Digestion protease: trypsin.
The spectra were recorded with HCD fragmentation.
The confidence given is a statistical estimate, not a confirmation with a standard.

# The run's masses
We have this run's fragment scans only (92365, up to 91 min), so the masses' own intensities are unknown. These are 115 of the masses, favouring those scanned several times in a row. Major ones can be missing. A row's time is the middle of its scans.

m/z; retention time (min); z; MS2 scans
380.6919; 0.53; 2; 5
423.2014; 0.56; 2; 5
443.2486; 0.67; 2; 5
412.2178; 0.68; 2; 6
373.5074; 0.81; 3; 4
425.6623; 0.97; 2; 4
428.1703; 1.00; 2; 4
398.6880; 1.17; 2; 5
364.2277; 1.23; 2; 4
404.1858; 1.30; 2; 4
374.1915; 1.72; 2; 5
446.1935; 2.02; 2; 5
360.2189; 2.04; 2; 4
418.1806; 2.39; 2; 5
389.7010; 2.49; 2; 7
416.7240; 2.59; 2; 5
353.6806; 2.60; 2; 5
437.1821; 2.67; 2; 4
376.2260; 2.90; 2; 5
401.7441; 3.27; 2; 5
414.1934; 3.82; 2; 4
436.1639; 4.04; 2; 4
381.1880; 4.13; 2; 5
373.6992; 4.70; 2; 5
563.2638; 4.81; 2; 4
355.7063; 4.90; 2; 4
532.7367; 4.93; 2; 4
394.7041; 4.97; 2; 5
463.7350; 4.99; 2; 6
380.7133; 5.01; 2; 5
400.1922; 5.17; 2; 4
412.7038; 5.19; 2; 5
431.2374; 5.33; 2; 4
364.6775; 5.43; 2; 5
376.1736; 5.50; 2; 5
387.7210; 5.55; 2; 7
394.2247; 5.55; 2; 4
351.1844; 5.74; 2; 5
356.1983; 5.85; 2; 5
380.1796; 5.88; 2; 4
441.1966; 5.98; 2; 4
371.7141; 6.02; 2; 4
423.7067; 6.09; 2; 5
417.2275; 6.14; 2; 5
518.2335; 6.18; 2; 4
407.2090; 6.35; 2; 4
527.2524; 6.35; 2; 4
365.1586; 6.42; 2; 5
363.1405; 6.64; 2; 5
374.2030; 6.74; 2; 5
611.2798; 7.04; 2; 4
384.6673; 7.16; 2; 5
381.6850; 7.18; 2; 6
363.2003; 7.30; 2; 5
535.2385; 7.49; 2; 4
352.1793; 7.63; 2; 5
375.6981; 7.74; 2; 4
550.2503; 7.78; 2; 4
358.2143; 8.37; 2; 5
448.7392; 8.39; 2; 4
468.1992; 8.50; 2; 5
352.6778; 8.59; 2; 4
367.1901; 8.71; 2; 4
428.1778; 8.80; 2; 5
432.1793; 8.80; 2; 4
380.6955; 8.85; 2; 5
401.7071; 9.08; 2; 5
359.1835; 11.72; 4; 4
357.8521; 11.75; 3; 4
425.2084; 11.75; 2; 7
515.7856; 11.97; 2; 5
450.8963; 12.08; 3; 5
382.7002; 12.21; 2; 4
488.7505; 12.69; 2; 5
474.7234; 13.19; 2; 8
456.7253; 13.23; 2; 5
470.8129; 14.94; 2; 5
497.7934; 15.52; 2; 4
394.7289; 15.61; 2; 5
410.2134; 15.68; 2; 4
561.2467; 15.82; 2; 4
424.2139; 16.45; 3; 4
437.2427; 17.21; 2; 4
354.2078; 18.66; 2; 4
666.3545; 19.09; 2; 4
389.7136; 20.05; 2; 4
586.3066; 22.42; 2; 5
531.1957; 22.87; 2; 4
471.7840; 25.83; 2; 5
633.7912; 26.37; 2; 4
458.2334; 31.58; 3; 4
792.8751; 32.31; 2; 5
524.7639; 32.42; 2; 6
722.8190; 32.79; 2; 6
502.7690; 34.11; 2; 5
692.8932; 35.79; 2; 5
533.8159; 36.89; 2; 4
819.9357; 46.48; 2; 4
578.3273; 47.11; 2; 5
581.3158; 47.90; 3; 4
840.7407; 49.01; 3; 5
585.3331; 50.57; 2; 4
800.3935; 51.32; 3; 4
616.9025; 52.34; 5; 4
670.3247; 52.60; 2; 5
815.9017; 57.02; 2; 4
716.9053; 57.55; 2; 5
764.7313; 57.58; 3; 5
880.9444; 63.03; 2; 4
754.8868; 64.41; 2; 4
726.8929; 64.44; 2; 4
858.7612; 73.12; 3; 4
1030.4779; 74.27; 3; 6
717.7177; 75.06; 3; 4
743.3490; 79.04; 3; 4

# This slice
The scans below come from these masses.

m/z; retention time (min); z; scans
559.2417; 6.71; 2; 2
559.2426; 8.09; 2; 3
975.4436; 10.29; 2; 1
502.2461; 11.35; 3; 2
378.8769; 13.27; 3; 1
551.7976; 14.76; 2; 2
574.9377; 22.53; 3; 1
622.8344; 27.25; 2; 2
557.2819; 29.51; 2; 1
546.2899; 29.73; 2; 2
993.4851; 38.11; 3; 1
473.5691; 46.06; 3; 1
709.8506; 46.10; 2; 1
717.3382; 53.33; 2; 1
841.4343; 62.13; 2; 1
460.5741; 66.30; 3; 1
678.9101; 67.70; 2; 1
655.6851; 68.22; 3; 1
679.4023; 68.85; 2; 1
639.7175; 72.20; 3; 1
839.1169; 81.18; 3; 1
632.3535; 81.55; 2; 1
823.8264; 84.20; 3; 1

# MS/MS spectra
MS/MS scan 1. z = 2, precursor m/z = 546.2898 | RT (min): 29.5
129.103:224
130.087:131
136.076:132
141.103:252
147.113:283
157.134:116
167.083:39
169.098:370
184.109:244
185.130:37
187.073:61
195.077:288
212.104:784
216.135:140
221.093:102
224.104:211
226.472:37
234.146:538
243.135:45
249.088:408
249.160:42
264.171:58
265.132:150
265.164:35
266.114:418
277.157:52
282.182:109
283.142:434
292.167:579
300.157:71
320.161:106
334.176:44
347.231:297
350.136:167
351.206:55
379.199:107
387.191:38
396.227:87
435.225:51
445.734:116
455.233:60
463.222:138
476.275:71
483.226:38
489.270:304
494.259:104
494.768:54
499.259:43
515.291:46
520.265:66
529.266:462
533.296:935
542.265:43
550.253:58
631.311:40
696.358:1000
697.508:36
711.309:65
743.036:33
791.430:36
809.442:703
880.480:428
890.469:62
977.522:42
Assigned peaks: y1-H2O = 129.10, y1-NH3 = 130.09, Y immonium = 136.08, int. PA-CO = 141.10, y1 = 147.11, int. AL-CO = 157.13, int. PA = 169.10, a2 = 184.11, int. AL = 185.13, int. GE = 187.07, b2-NH3 = 195.08, b2 = 212.10, y2-H2O = 216.14, int. YG = 221.09, y2 = 234.15, int. EL = 243.14, int. LY-CO = 249.16, b3-H2O = 265.13, b3-NH3 = 266.11, int. LY = 277.16, int. PAL = 282.18, b3 = 283.14, int. GEL = 300.16, int. LYG = 334.18, y3 = 347.23, int. YGE = 350.14, b4-NH3 = 379.20, int. GELS = 387.19, b4 = 396.23, int. LYGE = 463.22, y4 = 476.28, y9 2+ = 489.27, y5 = 533.30, b5-NH3 = 542.27, int. PALYGE = 631.31, y6 = 696.36, y7-H2O = 791.43, y7 = 809.44, y8 = 880.48
Proposed sequence: NPALYGELSK
ID confidence: 99%

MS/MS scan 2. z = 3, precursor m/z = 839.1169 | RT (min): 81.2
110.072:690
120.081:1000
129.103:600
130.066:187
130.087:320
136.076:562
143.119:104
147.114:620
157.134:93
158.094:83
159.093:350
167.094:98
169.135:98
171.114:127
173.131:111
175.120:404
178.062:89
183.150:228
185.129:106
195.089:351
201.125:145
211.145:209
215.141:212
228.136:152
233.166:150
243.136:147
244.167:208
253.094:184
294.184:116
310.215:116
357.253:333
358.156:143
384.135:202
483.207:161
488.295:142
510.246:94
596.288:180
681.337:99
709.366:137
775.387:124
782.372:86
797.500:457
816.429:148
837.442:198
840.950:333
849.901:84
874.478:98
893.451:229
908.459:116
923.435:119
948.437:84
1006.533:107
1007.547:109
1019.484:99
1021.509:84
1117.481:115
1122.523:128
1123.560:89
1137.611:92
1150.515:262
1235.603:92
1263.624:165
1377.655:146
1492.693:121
Assigned peaks: y1-H2O = 129.10, y1-NH3 = 130.09, Y immonium = 136.08, y1 = 147.11, a2 = 215.14, b2 = 243.14, y5 2+ = 294.18, int. PLV = 310.22, y3 = 357.25, y4 = 488.30, b8 2+ = 510.25, y7 = 797.50, b15 2+ = 908.46, b8 = 1019.48, b9 = 1150.52, b10 = 1263.62
Proposed sequence: IEDEYRVNMILDNLPLVMPIK
ID confidence: 75%
Competing matches: IEDEYRVNMILDNIPLVMPIK (20%)
Leucine and isoleucine cannot be told apart here.

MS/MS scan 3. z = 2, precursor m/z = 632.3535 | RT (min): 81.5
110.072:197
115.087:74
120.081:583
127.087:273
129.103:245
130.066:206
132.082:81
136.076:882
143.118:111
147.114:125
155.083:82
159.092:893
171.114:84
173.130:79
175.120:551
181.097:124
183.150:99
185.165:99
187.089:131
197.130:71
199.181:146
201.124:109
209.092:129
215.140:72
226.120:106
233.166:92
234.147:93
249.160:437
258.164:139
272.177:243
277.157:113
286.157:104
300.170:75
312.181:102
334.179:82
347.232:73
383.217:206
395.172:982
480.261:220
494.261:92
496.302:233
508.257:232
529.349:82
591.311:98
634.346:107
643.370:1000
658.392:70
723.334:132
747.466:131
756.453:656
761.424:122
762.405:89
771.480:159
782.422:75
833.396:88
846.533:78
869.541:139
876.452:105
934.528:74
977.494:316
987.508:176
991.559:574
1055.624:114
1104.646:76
Assigned peaks: H immonium = 110.07, F immonium = 120.08, W immonium = 159.09, y1 = 175.12, a2 = 181.10, b2 = 209.09, int. WL-CO = 272.18, int. WL = 300.17, y2 = 312.18, y3 = 383.22, b3 = 395.17, a4 = 480.26, y4 = 496.30, b4 = 508.26, y5 = 643.37, y6 = 756.45, y7 = 869.54, b8-H2O = 934.53, y8 = 1055.62
Proposed sequence: [-17.0265]-QPWLIFLAHR
ID confidence: 99%

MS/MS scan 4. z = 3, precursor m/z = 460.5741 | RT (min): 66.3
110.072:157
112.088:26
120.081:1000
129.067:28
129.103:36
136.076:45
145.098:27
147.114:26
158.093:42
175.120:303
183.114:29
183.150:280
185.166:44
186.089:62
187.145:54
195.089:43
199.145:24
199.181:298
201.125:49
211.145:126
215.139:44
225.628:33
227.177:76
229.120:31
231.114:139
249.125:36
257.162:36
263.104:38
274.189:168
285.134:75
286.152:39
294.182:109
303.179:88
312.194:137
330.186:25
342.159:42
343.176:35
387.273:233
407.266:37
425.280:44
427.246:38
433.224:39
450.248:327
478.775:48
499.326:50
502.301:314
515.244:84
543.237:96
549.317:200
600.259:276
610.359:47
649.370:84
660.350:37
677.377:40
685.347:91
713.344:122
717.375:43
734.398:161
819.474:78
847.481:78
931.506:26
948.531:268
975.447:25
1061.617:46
Assigned peaks: H immonium = 110.07, R-NH3 immonium = 112.09, F immonium = 120.08, y1-NH3 = 158.09, y1 = 175.12, int. HG = 195.09, int. DL-CO = 201.13, int. DL = 229.12, a2 = 249.13, y2-NH3 = 257.16, int. FD = 263.10, y2 = 274.19, int. FH = 285.13, int. FHG = 342.16, y3 = 387.27, y8 2+ = 478.78, y4 = 502.30, b4-H2O = 543.24, b5-H2O = 600.26, y5 = 649.37, b6-H2O = 713.34, y7 = 819.47, b8-H2O = 975.45
Proposed sequence: EFFHGLFDLVR
ID confidence: 99%

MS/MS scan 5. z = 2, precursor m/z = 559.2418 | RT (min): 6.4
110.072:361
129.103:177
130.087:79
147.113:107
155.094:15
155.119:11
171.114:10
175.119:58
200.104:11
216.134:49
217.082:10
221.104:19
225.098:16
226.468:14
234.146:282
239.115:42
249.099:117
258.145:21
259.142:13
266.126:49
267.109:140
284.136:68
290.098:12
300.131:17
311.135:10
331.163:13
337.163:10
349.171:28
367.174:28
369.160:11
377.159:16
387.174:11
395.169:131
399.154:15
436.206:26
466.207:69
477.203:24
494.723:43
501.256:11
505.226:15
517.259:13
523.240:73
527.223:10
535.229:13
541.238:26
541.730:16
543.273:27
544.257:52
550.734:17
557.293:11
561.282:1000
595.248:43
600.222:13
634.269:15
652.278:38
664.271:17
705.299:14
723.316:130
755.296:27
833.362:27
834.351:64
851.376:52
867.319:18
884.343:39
Assigned peaks: H immonium = 110.07, y1-H2O = 129.10, y1-NH3 = 130.09, y1 = 147.11, int. QA = 200.10, y2-H2O = 216.13, int. ES = 217.08, y2 = 234.15, a2 = 239.12, b2-H2O = 249.10, int. HQ = 266.13, b2 = 267.11, int. SSD = 290.10, y3-H2O = 331.16, int. HQA = 337.16, y3 = 349.17, a3 = 367.17, b3-H2O = 377.16, b3 = 395.17, y4 = 436.21, b4 = 466.21, y9 2+ = 494.72, y5-H2O = 505.23, y5 = 523.24, p-NH3 2+ = 550.73, b5 = 595.25, y6-H2O = 634.27, y6 = 652.28, b6-H2O = 664.27, y7-H2O = 705.30, y7 = 723.32, y8-H2O = 833.36, y8-NH3 = 834.35, y8 = 851.38, b8-NH3 = 867.32, b8 = 884.34
Proposed sequence: [+42.0106]-SHQAESSDSK
ID confidence: 99%

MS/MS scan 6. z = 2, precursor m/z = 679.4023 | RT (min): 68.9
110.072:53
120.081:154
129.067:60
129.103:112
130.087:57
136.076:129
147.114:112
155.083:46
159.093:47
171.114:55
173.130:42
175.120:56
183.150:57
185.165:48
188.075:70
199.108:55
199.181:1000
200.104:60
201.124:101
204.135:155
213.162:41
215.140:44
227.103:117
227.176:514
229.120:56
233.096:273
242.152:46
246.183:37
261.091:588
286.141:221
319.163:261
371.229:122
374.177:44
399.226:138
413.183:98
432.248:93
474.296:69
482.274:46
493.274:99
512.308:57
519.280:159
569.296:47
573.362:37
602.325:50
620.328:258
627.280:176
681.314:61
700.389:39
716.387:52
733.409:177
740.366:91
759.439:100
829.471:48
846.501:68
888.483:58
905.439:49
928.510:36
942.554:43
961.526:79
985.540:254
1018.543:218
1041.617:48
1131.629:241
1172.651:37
Assigned peaks: y1-H2O = 129.10, y1-NH3 = 130.09, y1 = 147.11, int. LG = 171.11, int. SI-CO = 173.13, a2 = 199.18, int. SI = 201.12, y2 = 204.14, int. IT = 215.14, b2 = 227.18, int. DI = 229.12, int. LGD = 286.14, y3 = 319.16, int. ILGD = 399.23, y4 = 432.25, b5 = 512.31, y5 = 519.28, y6 = 620.33, y7-NH3 = 716.39, y7 = 733.41, y8-NH3 = 829.47, y8 = 846.50, y9 = 961.53, y10 = 1018.54, y11 = 1131.63
Proposed sequence: LILGDIITSIN[+0.9840]GK
ID confidence: 99%

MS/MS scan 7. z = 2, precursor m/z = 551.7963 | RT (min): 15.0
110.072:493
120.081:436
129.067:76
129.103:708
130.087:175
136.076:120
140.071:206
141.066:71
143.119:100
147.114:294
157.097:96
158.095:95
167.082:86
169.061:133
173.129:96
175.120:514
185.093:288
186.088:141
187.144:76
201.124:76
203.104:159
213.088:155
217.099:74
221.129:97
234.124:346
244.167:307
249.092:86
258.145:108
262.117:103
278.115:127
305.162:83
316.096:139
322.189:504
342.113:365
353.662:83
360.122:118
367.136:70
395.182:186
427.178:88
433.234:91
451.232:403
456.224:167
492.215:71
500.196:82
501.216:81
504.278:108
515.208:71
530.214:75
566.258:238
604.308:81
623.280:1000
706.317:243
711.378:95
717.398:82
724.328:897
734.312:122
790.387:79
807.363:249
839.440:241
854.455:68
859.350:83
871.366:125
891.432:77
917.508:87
Assigned peaks: y1-H2O = 129.10, y1-NH3 = 130.09, y1 = 147.11, a2 = 158.10, b2-NH3 = 169.06, b2 = 186.09, y2-NH3 = 258.15, y4 = 433.23, y5 = 504.28, y7 = 717.40, y9 = 917.51
Proposed sequence: GQSLNVASAQK
ID confidence: 90%

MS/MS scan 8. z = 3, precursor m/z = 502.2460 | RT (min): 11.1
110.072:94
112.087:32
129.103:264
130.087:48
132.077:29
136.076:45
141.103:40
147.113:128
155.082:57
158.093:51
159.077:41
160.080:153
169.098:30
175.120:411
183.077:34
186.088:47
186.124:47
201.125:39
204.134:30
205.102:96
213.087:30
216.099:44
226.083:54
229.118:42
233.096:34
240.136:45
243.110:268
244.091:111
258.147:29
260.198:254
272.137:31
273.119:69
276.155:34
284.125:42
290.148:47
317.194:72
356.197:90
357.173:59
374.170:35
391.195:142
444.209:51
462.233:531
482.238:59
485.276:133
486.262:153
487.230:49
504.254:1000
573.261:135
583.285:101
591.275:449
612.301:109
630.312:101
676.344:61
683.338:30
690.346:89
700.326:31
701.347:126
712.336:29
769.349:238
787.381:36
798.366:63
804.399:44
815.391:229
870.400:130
Assigned peaks: R-NH3 immonium = 112.09, y1-NH3 = 158.09, y1 = 175.12, int. GSA = 216.10, y2-H2O = 272.14, y2-NH3 = 273.12, y2 = 290.15, y3-NH3 = 374.17, y3 = 391.20, y4 = 462.23, b4 = 486.26, y5-H2O = 573.26, y5 = 591.28, b6-H2O = 612.30, b6 = 630.31, b7-H2O = 683.34, y6 = 690.35, b7 = 701.35, b8-NH3 = 798.37, b8 = 815.39
Proposed sequence: KVEEGSANVEATDR
ID confidence: 98%

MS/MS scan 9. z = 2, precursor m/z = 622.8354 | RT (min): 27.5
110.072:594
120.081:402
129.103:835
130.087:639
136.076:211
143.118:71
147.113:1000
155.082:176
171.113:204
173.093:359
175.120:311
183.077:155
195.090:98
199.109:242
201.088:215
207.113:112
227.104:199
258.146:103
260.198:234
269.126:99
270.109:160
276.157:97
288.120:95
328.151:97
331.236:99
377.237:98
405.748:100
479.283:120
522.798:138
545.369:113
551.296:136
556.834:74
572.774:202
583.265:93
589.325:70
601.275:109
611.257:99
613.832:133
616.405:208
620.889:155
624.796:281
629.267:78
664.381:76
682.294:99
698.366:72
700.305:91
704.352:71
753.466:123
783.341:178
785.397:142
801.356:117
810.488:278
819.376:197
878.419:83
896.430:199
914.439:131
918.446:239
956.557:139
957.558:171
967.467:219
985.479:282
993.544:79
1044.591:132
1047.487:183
Assigned peaks: H immonium = 110.07, F immonium = 120.08, y1-H2O = 129.10, y1-NH3 = 130.09, y1 = 147.11, a2 = 173.09, b2-H2O = 183.08, int. GH = 195.09, b2 = 201.09, y2 = 260.20, b3-H2O = 270.11, b3 = 288.12, y3 = 331.24, y7 2+ = 377.24, y8 2+ = 405.75, y9 2+ = 479.28, y10 2+ = 522.80, y5 = 545.37, a6 = 601.28, b6-H2O = 611.26, p-H2O 2+ = 613.83, y6 = 616.41, b6 = 629.27, b7-H2O = 682.29, b7 = 700.31, y7 = 753.47, b8-H2O = 783.34, b8 = 801.36, y8 = 810.49, b9-H2O = 896.43, b9 = 914.44, y9 = 957.56, b10-H2O = 967.47, b10 = 985.48, y10 = 1044.59
Proposed sequence: EASFGHATLAIK
ID confidence: 99%
Likely interfering peptide: TPEVDDEALEK (2+, m/z 623.30): b2 = 199.11, y2 = 276.16, b3 = 328.15, y5 = 589.33, y6 = 704.35, y7 = 819.38, y8 = 918.45, y9 = 1047.49

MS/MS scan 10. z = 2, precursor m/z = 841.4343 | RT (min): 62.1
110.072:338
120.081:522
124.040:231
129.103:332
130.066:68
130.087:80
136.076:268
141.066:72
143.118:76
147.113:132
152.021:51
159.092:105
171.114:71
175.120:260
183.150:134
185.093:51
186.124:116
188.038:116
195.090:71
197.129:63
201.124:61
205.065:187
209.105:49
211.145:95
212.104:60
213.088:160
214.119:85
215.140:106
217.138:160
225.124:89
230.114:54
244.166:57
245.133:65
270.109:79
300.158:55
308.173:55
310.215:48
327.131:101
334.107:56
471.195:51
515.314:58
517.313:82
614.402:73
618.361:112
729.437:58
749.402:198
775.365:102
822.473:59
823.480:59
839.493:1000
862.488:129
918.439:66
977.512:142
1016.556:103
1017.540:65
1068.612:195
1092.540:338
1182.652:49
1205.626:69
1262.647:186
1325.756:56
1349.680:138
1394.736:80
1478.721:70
Assigned peaks: W immonium = 159.09, y1 = 175.12, y6 = 614.40, y7 = 729.44, y10 = 1068.61, y11 = 1182.65, y13 = 1394.74
Proposed sequence: WTPDNPELDVGIGLR
ID confidence: 80%

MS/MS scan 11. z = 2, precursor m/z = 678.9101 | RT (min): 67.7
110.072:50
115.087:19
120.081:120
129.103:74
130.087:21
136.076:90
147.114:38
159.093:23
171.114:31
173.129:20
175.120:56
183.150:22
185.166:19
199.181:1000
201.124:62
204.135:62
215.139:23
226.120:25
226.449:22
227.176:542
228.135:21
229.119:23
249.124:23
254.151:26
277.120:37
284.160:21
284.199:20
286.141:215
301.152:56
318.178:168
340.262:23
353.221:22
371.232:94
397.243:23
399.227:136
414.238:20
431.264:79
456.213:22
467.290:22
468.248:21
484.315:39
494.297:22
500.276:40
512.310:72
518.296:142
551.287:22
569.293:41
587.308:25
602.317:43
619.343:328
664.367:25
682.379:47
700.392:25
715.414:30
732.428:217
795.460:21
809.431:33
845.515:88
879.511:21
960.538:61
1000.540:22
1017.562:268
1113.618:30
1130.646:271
Relative to scan 6, the neutral mass is about 0.98 Da lighter. The peaks in common include that scan's b2, b5, y1 and y2. Shifted by that mass: that scan's y3 to 318.18, y4 to 431.26, y5 to 518.30, y6 to 619.34, y7 to 732.43.
Assigned peaks: y1-H2O = 129.10, y1-NH3 = 130.09, y1 = 147.11, int. LG = 171.11, int. SI-CO = 173.13, a2 = 199.18, int. SI = 201.12, y2 = 204.14, int. IT = 215.14, b2 = 227.18, int. IN = 228.14, int. DI = 229.12, int. ILG = 284.20, int. LGD = 286.14, y3-NH3 = 301.15, y3 = 318.18, b3 = 340.26, int. ILGD = 399.23, y4-NH3 = 414.24, y4 = 431.26, a5 = 484.32, b5-H2O = 494.30, b5 = 512.31, y5 = 518.30, y6-NH3 = 602.32, y6 = 619.34, y7 = 732.43, y8 = 845.52, y9 = 960.54, y10-NH3 = 1000.54, y10 = 1017.56, y11-NH3 = 1113.62, y11 = 1130.65
Proposed sequence: LILGDIITSINGK
ID confidence: 99%

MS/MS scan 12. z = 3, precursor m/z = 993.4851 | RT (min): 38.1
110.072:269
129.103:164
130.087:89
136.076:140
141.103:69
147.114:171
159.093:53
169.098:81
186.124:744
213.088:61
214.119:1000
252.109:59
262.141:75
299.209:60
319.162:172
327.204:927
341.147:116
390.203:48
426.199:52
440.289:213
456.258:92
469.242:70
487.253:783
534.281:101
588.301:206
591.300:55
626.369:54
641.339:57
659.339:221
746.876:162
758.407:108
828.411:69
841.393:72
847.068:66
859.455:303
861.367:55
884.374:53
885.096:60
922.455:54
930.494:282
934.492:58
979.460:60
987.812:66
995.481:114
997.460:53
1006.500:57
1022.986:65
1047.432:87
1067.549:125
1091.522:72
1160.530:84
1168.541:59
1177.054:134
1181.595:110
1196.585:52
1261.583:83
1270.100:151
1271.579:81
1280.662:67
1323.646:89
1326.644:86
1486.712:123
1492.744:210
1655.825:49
Assigned peaks: H immonium = 110.07, y1-H2O = 129.10, y1-NH3 = 130.09, Y immonium = 136.08, int. PA-CO = 141.10, y1 = 147.11, W immonium = 159.09, int. PA = 169.10, a2 = 186.12, int. PD = 213.09, b2 = 214.12, int. NH = 252.11, y2 = 262.14, a3 = 299.21, y3 = 319.16, b3 = 327.20, int. PAGD = 341.15, y4 = 390.20, int. PDVN = 426.20, b4 = 440.29, y5-H2O = 469.24, y5 = 487.25, y11 2+ = 534.28, y6 = 588.30, y12 2+ = 591.30, b5 = 626.37, y7 = 659.34, y15 2+ = 746.88, y8 = 758.41, y16 2+ = 828.41, b15-NH3 2+ = 841.39, y9 = 859.46, y26 3+ = 922.46, y10 = 930.49, b8 = 934.49, p-NH3 3+ = 987.81, y20 2+ = 1022.99, y11 = 1067.55, y21 2+ = 1091.52, y23-NH3 2+ = 1168.54, y23 2+ = 1177.05, y12 = 1181.60, y24-NH3 2+ = 1261.58, y13 = 1280.66, b12 = 1323.65, b13 = 1486.71, y15 = 1492.74
Proposed sequence: NVIIWGNHSSSQYPDVNHATVATPAGDK
ID confidence: 99%

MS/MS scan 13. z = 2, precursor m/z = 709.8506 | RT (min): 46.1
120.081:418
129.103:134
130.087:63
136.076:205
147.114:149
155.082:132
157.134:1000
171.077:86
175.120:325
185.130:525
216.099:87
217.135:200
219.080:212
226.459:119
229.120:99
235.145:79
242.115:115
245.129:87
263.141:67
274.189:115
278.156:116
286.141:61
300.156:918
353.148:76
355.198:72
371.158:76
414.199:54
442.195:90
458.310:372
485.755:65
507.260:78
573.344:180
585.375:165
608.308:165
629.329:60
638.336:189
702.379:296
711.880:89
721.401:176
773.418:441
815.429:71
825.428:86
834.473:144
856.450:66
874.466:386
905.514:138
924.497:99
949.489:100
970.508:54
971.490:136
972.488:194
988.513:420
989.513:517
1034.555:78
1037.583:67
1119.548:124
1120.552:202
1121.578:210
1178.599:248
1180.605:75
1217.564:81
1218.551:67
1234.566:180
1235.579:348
Assigned peaks: a2 = 157.13, y1 = 175.12, b2 = 185.13, int. NT = 216.10, int. LD = 229.12, y2 = 274.19, b3 = 300.16, y4 = 458.31, y9-H2O 2+ = 485.76, y5 = 573.34, y6 = 702.38, y7 = 773.42, y8-H2O = 856.45, y8 = 874.47, y9-H2O = 970.51, y9-NH3 = 971.49, y9 = 988.51, y9 iso1 = 989.51, y10 = 1119.55, y11-NH3 = 1217.56, y11 = 1234.57
Proposed sequence: ALDMNTAEDAIVR
ID confidence: 99%

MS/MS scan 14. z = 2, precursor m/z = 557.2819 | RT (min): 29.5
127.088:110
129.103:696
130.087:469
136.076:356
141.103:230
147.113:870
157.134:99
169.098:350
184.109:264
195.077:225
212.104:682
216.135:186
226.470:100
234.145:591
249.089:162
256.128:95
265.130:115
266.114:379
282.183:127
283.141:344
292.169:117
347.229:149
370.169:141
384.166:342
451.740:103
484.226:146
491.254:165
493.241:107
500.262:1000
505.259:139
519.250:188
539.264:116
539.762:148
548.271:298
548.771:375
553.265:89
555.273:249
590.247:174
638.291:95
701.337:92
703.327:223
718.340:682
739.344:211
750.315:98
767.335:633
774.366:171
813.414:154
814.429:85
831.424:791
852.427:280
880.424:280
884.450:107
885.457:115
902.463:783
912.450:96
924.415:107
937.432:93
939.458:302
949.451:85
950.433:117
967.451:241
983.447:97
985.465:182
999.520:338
Against scan 1, the neutral mass is about 21.98 Da heavier. The peaks in common include scan 1's b2, b3, y1, y2 and y3. Shifted by that mass, divided by the ion's charge: scan 1's y5 to 555.27, y6 to 718.34, y7 to 831.42, y8 to 902.46, y9 2+ to 500.26.
Assigned peaks: y1-H2O = 129.10, y1-NH3 = 130.09, Y immonium = 136.08, int. PA-CO = 141.10, y1 = 147.11, int. PA = 169.10, a2 = 184.11, b2-NH3 = 195.08, b2 = 212.10, y2-H2O = 216.14, y2 = 234.15, b3-H2O = 265.13, b3-NH3 = 266.11, int. PAL = 282.18, b3 = 283.14, y3 = 347.23, y8 2+ = 451.74, y9-H2O 2+ = 491.25, y9 2+ = 500.26, p-NH3 2+ = 548.77, y5 = 555.27, y6 = 718.34, a7 = 739.34, b7-NH3 = 750.32, b7 = 767.34, y7-H2O = 813.41, y7 = 831.42, a8 = 852.43, b8 = 880.42, y8-H2O = 884.45, y8-H2O iso1 = 885.46, y8 = 902.46, a9 = 939.46, b9-NH3 = 950.43, b9 = 967.45, y9 = 999.52
Proposed sequence: NPALYGELSK + a sodium ion in place of a proton (+21.982 Da) (site open)
ID confidence: 90%

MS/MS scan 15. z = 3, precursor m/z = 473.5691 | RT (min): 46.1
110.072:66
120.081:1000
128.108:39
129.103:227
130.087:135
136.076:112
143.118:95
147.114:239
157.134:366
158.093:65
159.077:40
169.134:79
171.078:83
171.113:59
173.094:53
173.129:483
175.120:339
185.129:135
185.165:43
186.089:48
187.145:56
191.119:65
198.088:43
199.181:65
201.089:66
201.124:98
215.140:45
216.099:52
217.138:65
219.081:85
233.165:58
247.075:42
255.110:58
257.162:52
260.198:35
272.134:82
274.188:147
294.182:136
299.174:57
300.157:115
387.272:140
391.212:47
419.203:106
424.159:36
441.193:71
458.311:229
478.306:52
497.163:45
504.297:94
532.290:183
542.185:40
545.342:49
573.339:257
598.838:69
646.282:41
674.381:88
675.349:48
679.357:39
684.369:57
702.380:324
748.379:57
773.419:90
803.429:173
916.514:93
Same neutral mass as scan 13, in a different charge state and at about the same time. Shared peaks include that scan's b2, b3, y1, y2, y4, y5, y6 and y7.
Assigned peaks: a2 = 157.13, y1-NH3 = 158.09, y1 = 175.12, b2 = 185.13, y2-NH3 = 257.16, y2 = 274.19, b3 = 300.16, y3 = 387.27, y4 = 458.31, y5 = 573.34, y6-H2O = 684.37, y6 = 702.38, y7 = 773.42
Proposed sequence: ALDMNTAEDAIVR
ID confidence: 99%
Likely interfering peptide: TVQGLIEELERK (3+, m/z 472.27): y1 = 147.11, b2 = 201.12, y4 = 545.34, y5 = 674.38, y6 = 803.43, y7 = 916.51

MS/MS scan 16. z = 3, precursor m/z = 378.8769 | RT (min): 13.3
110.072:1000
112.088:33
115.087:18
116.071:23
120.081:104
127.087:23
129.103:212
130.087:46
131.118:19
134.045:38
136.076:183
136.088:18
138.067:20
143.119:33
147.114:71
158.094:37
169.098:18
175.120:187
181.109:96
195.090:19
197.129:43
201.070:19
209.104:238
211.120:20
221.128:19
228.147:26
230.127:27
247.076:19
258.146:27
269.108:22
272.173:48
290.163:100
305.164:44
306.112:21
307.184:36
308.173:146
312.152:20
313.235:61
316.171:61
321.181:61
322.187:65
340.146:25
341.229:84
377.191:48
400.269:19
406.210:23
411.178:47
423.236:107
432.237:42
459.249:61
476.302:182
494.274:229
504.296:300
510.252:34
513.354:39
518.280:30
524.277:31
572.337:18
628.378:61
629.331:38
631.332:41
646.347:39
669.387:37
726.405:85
Assigned peaks: H immonium = 110.07, R-NH3 immonium = 112.09, F immonium = 120.08, Y immonium = 136.08, y1-NH3 = 158.09, y1 = 175.12, int. HA-CO = 181.11, int. HA = 209.10, b2-NH3 = 211.12, b2 = 228.15, y2-NH3 = 305.16, a3 = 313.24, y5 2+ = 316.17, b5 2+ = 321.18, y2 = 322.19, b3 = 341.23, y3-NH3 = 406.21, y3 = 423.24, a4 = 476.30, y4 = 494.27, b4 = 504.30, y5 = 631.33
Proposed sequence: RAIYHATFR
ID confidence: 99%

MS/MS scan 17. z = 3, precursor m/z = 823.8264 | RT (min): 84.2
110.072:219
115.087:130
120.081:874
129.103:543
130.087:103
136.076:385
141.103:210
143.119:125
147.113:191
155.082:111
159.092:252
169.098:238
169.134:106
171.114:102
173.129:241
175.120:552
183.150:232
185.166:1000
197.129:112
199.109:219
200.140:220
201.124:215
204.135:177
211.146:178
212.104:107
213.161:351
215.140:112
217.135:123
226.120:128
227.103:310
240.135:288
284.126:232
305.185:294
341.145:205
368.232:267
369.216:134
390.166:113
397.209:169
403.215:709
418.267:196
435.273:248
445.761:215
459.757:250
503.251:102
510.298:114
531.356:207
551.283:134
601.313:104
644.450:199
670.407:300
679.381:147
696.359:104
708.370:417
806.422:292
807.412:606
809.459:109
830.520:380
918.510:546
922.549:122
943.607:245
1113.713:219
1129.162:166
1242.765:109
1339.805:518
Assigned peaks: y1-H2O = 129.10, y1-NH3 = 130.09, y1 = 147.11, W immonium = 159.09, a2 = 185.17, y4-NH3 2+ = 201.12, y2 = 204.14, int. PGG = 212.10, b2 = 213.16, int. PAA = 240.14, int. GEP = 284.13, y3 = 305.19, int. PAAK = 368.23, int. GEPL = 397.21, y4 = 418.27, int. PEGLL = 510.30, y5 = 531.36, int. PGGEPL = 551.28, y12 2+ = 670.41, y7 = 830.52, y8 = 943.61, y10 = 1113.71, y22 2+ = 1129.16, y11 = 1242.77, y12 = 1339.81
Proposed sequence: VLPAAKPGGEPLPEGLLWLLLTGK
ID confidence: 90%

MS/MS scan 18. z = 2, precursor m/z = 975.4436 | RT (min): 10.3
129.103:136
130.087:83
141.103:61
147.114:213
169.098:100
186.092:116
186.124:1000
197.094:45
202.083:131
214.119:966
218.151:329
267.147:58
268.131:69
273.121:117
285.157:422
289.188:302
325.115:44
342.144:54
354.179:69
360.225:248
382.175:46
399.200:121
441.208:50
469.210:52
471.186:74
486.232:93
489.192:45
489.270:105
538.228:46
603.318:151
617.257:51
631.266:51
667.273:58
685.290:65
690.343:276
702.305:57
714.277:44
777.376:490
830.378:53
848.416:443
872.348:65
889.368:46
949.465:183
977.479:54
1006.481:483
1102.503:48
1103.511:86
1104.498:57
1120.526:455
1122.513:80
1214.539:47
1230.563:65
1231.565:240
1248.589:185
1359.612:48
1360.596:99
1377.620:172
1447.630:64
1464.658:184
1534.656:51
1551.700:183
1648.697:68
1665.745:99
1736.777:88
Assigned peaks: y1-H2O = 129.10, y1-NH3 = 130.09, y1 = 147.11, a2 = 186.12, b2-NH3 = 197.09, int. NS = 202.08, b2 = 214.12, y2 = 218.15, b3-H2O = 267.15, b3-NH3 = 268.13, int. ANS = 273.12, b3 = 285.16, y3 = 289.19, y4 = 360.23, b4-NH3 = 382.18, b4 = 399.20, b5-NH3 = 469.21, b5 = 486.23, y5 = 489.27, y6 = 603.32, b7-NH3 = 685.29, y7 = 690.34, b7 = 702.31, y8 = 777.38, y9 = 848.42, y10 = 949.47, y11 = 1006.48, y12-NH3 = 1103.51, y12 = 1120.53, y13-H2O = 1230.56, y13-NH3 = 1231.57, y13 = 1248.59, y14-H2O = 1359.61, y14-NH3 = 1360.60, y14 = 1377.62, y15-NH3 = 1447.63, y15 = 1464.66, y16-NH3 = 1534.66, y16 = 1551.70, y17-NH3 = 1648.70, y17 = 1665.75, y18 = 1736.78
Proposed sequence: NVANSSEQNGTASSNEAAAK
ID confidence: 99%

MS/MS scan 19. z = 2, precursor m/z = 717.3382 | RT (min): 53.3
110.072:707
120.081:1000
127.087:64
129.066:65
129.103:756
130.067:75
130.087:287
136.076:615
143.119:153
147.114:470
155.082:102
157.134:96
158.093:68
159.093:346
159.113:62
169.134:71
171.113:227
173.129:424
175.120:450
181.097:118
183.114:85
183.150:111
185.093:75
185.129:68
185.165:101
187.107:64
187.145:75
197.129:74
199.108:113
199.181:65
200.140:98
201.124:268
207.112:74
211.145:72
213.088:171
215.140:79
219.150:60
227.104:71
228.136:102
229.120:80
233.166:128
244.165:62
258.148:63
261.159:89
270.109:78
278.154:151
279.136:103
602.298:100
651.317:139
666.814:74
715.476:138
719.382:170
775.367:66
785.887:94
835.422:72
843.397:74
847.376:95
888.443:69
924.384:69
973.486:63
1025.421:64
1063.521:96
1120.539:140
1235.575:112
Assigned peaks: y1-H2O = 129.10, y1-NH3 = 130.09, y1 = 147.11, a2 = 171.11, b2-H2O = 181.10, b2 = 199.11, y2 = 278.15, y12 2+ = 666.81, y7 = 835.42, b9-H2O = 924.38, b10-H2O = 1025.42, y9 = 1063.52, y10 = 1120.54, y11 = 1235.58
Proposed sequence: TPDGPMDDLTIMK
ID confidence: 99%

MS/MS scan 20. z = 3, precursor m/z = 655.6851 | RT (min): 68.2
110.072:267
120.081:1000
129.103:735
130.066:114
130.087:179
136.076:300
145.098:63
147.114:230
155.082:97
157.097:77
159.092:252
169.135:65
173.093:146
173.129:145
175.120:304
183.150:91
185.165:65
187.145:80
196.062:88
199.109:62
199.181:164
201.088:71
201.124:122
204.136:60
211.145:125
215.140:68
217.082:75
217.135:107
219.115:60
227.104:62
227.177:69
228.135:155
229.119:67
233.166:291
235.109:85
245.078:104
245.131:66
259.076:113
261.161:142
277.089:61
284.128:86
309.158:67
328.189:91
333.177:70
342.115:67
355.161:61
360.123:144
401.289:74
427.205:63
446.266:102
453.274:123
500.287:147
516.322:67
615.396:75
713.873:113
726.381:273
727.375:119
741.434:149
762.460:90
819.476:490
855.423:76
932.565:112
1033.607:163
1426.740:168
Assigned peaks: W immonium = 159.09, y1 = 175.12, b2 = 228.14, y4 = 500.29, y6 = 726.38, y7 = 855.42
Proposed sequence: LNVVLGGGTWLEPEPIDR
ID confidence: 85%
Likely interfering peptide: EM[+15.9949]TLGFVDLLR (2+, m/z 655.34): b2 = 277.09, y3 = 401.29, y6 = 762.46, y7 = 819.48, y8 = 932.57, y9 = 1033.61

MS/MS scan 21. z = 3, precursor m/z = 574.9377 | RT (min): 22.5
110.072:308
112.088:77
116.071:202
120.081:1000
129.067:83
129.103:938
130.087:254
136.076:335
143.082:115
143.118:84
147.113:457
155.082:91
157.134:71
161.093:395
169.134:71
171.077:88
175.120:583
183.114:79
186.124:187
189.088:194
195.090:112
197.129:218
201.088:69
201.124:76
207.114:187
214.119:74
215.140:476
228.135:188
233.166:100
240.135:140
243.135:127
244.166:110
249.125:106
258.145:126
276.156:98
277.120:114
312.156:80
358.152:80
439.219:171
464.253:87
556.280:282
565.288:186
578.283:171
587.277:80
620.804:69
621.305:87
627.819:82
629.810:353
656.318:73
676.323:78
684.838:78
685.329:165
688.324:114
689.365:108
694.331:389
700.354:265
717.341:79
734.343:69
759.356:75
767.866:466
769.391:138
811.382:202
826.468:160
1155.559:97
Assigned peaks: H immonium = 110.07, R-NH3 immonium = 112.09, F immonium = 120.08, int. PG = 155.08, a2 = 161.09, b2-H2O = 171.08, y1 = 175.12, b2 = 189.09, int. GH = 195.09, int. FE-CO = 249.13, int. FE = 277.12, y8 2+ = 464.25, y9-H2O 2+ = 556.28, y9 2+ = 565.29, y10-H2O 2+ = 620.80, y10-H2O 2+ iso1 = 621.31, y10 2+ = 629.81, y11-H2O 2+ = 685.33, y11 2+ = 694.33, y6 = 700.35, y12-NH3 2+ = 759.36, y12 2+ = 767.87, y13 2+ = 811.38
Proposed sequence: TSFEEW[+15.9949]ARPGHFSR
ID confidence: 90%

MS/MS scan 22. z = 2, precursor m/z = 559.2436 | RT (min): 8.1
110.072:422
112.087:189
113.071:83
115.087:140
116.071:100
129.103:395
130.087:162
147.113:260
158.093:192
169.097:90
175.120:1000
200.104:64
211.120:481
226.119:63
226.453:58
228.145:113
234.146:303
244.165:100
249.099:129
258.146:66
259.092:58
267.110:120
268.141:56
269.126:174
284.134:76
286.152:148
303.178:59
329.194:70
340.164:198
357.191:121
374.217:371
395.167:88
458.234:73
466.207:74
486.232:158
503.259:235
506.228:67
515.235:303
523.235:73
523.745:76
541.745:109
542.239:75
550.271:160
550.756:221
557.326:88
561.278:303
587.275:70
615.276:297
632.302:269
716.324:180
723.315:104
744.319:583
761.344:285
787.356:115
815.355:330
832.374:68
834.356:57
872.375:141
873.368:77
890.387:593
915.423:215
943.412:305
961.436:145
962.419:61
Same precursor as scan 5, but 2 min later. The peaks in common include that scan's b2, b3, b4, y1, y2, y5 and y7.
Assigned peaks: H immonium = 110.07, y1-H2O = 129.10, y1-NH3 = 130.09, y1 = 147.11, y2 = 234.15, b2-H2O = 249.10, b2 = 267.11, b3 = 395.17, b4 = 466.21, y5 = 523.24, y7 = 723.32, y8-NH3 = 834.36
Proposed sequence: [+42.0106]-SHQAESSDSK
ID confidence: 99%
Likely interfering peptide: AREEEEAQR (2+, m/z 559.27): y1 = 175.12, b2 = 228.15, y2 = 303.18, b3 = 357.19, y3 = 374.22, b4 = 486.23, y4 = 503.26, b5 = 615.28, y5 = 632.30, b6 = 744.32, y6 = 761.34, b7 = 815.36, y7 = 890.39, b8 = 943.41

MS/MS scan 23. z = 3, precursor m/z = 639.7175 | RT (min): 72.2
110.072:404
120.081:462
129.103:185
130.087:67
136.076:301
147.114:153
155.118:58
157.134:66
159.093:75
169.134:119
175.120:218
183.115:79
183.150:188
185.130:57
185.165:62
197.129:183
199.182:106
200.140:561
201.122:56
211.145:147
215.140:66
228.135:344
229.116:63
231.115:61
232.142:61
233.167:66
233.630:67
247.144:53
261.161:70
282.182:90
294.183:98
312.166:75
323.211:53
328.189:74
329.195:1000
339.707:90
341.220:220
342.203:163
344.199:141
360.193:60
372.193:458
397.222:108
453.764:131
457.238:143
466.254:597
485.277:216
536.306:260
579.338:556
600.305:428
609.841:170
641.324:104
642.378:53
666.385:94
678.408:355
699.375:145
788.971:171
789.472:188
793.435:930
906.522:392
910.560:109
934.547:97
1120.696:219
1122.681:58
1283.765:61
Assigned peaks: H immonium = 110.07, F immonium = 120.08, y1-H2O = 129.10, y1-NH3 = 130.09, Y immonium = 136.08, y1 = 147.11, a2 = 200.14, b2 = 228.14, int. PPV = 294.18, b3-H2O = 323.21, b3 = 341.22, int. PVY = 360.19, y11 2+ = 642.38, y14 2+ = 788.97, y14 2+ iso1 = 789.47, y8 = 910.56, y10 = 1120.70, y11 = 1283.77
Proposed sequence: NLLPPVYPIGPLHFLVK
ID confidence: 90%

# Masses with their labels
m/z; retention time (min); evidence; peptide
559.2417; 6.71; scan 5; [+42.0106]-SHQAESSDSK
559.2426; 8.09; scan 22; [+42.0106]-SHQAESSDSK
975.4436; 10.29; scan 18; NVANSSEQNGTASSNEAAAK
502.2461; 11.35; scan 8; KVEEGSANVEATDR
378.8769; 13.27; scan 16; RAIYHATFR
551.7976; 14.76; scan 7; GQSLNVASAQK
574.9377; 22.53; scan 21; TSFEEW[+15.9949]ARPGHFSR
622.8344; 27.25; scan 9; EASFGHATLAIK
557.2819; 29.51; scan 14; NPALYGELSK plus a sodium ion in place of a proton (+21.982 Da), site not determined
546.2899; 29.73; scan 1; NPALYGELSK
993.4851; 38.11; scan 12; NVIIWGNHSSSQYPDVNHATVATPAGDK
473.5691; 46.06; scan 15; ALDMNTAEDAIVR
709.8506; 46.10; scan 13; ALDMNTAEDAIVR
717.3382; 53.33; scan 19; TPDGPMDDLTIMK
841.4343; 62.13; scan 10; WTPDNPELDVGIGLR (uncertain)
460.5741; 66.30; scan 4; EFFHGLFDLVR
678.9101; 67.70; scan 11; LILGDIITSINGK
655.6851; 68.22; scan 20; LNVVLGGGTWLEPEPIDR
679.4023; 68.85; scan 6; LILGDIITSIN[+0.9840]GK
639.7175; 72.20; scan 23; NLLPPVYPIGPLHFLVK
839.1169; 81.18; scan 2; IEDEYRVNMILDNLPLVMPIK (I or L uncertain)
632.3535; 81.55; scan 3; [-17.0265]-QPWLIFLAHR
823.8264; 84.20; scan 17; VLPAAKPGGEPLPEGLLWLLLTGK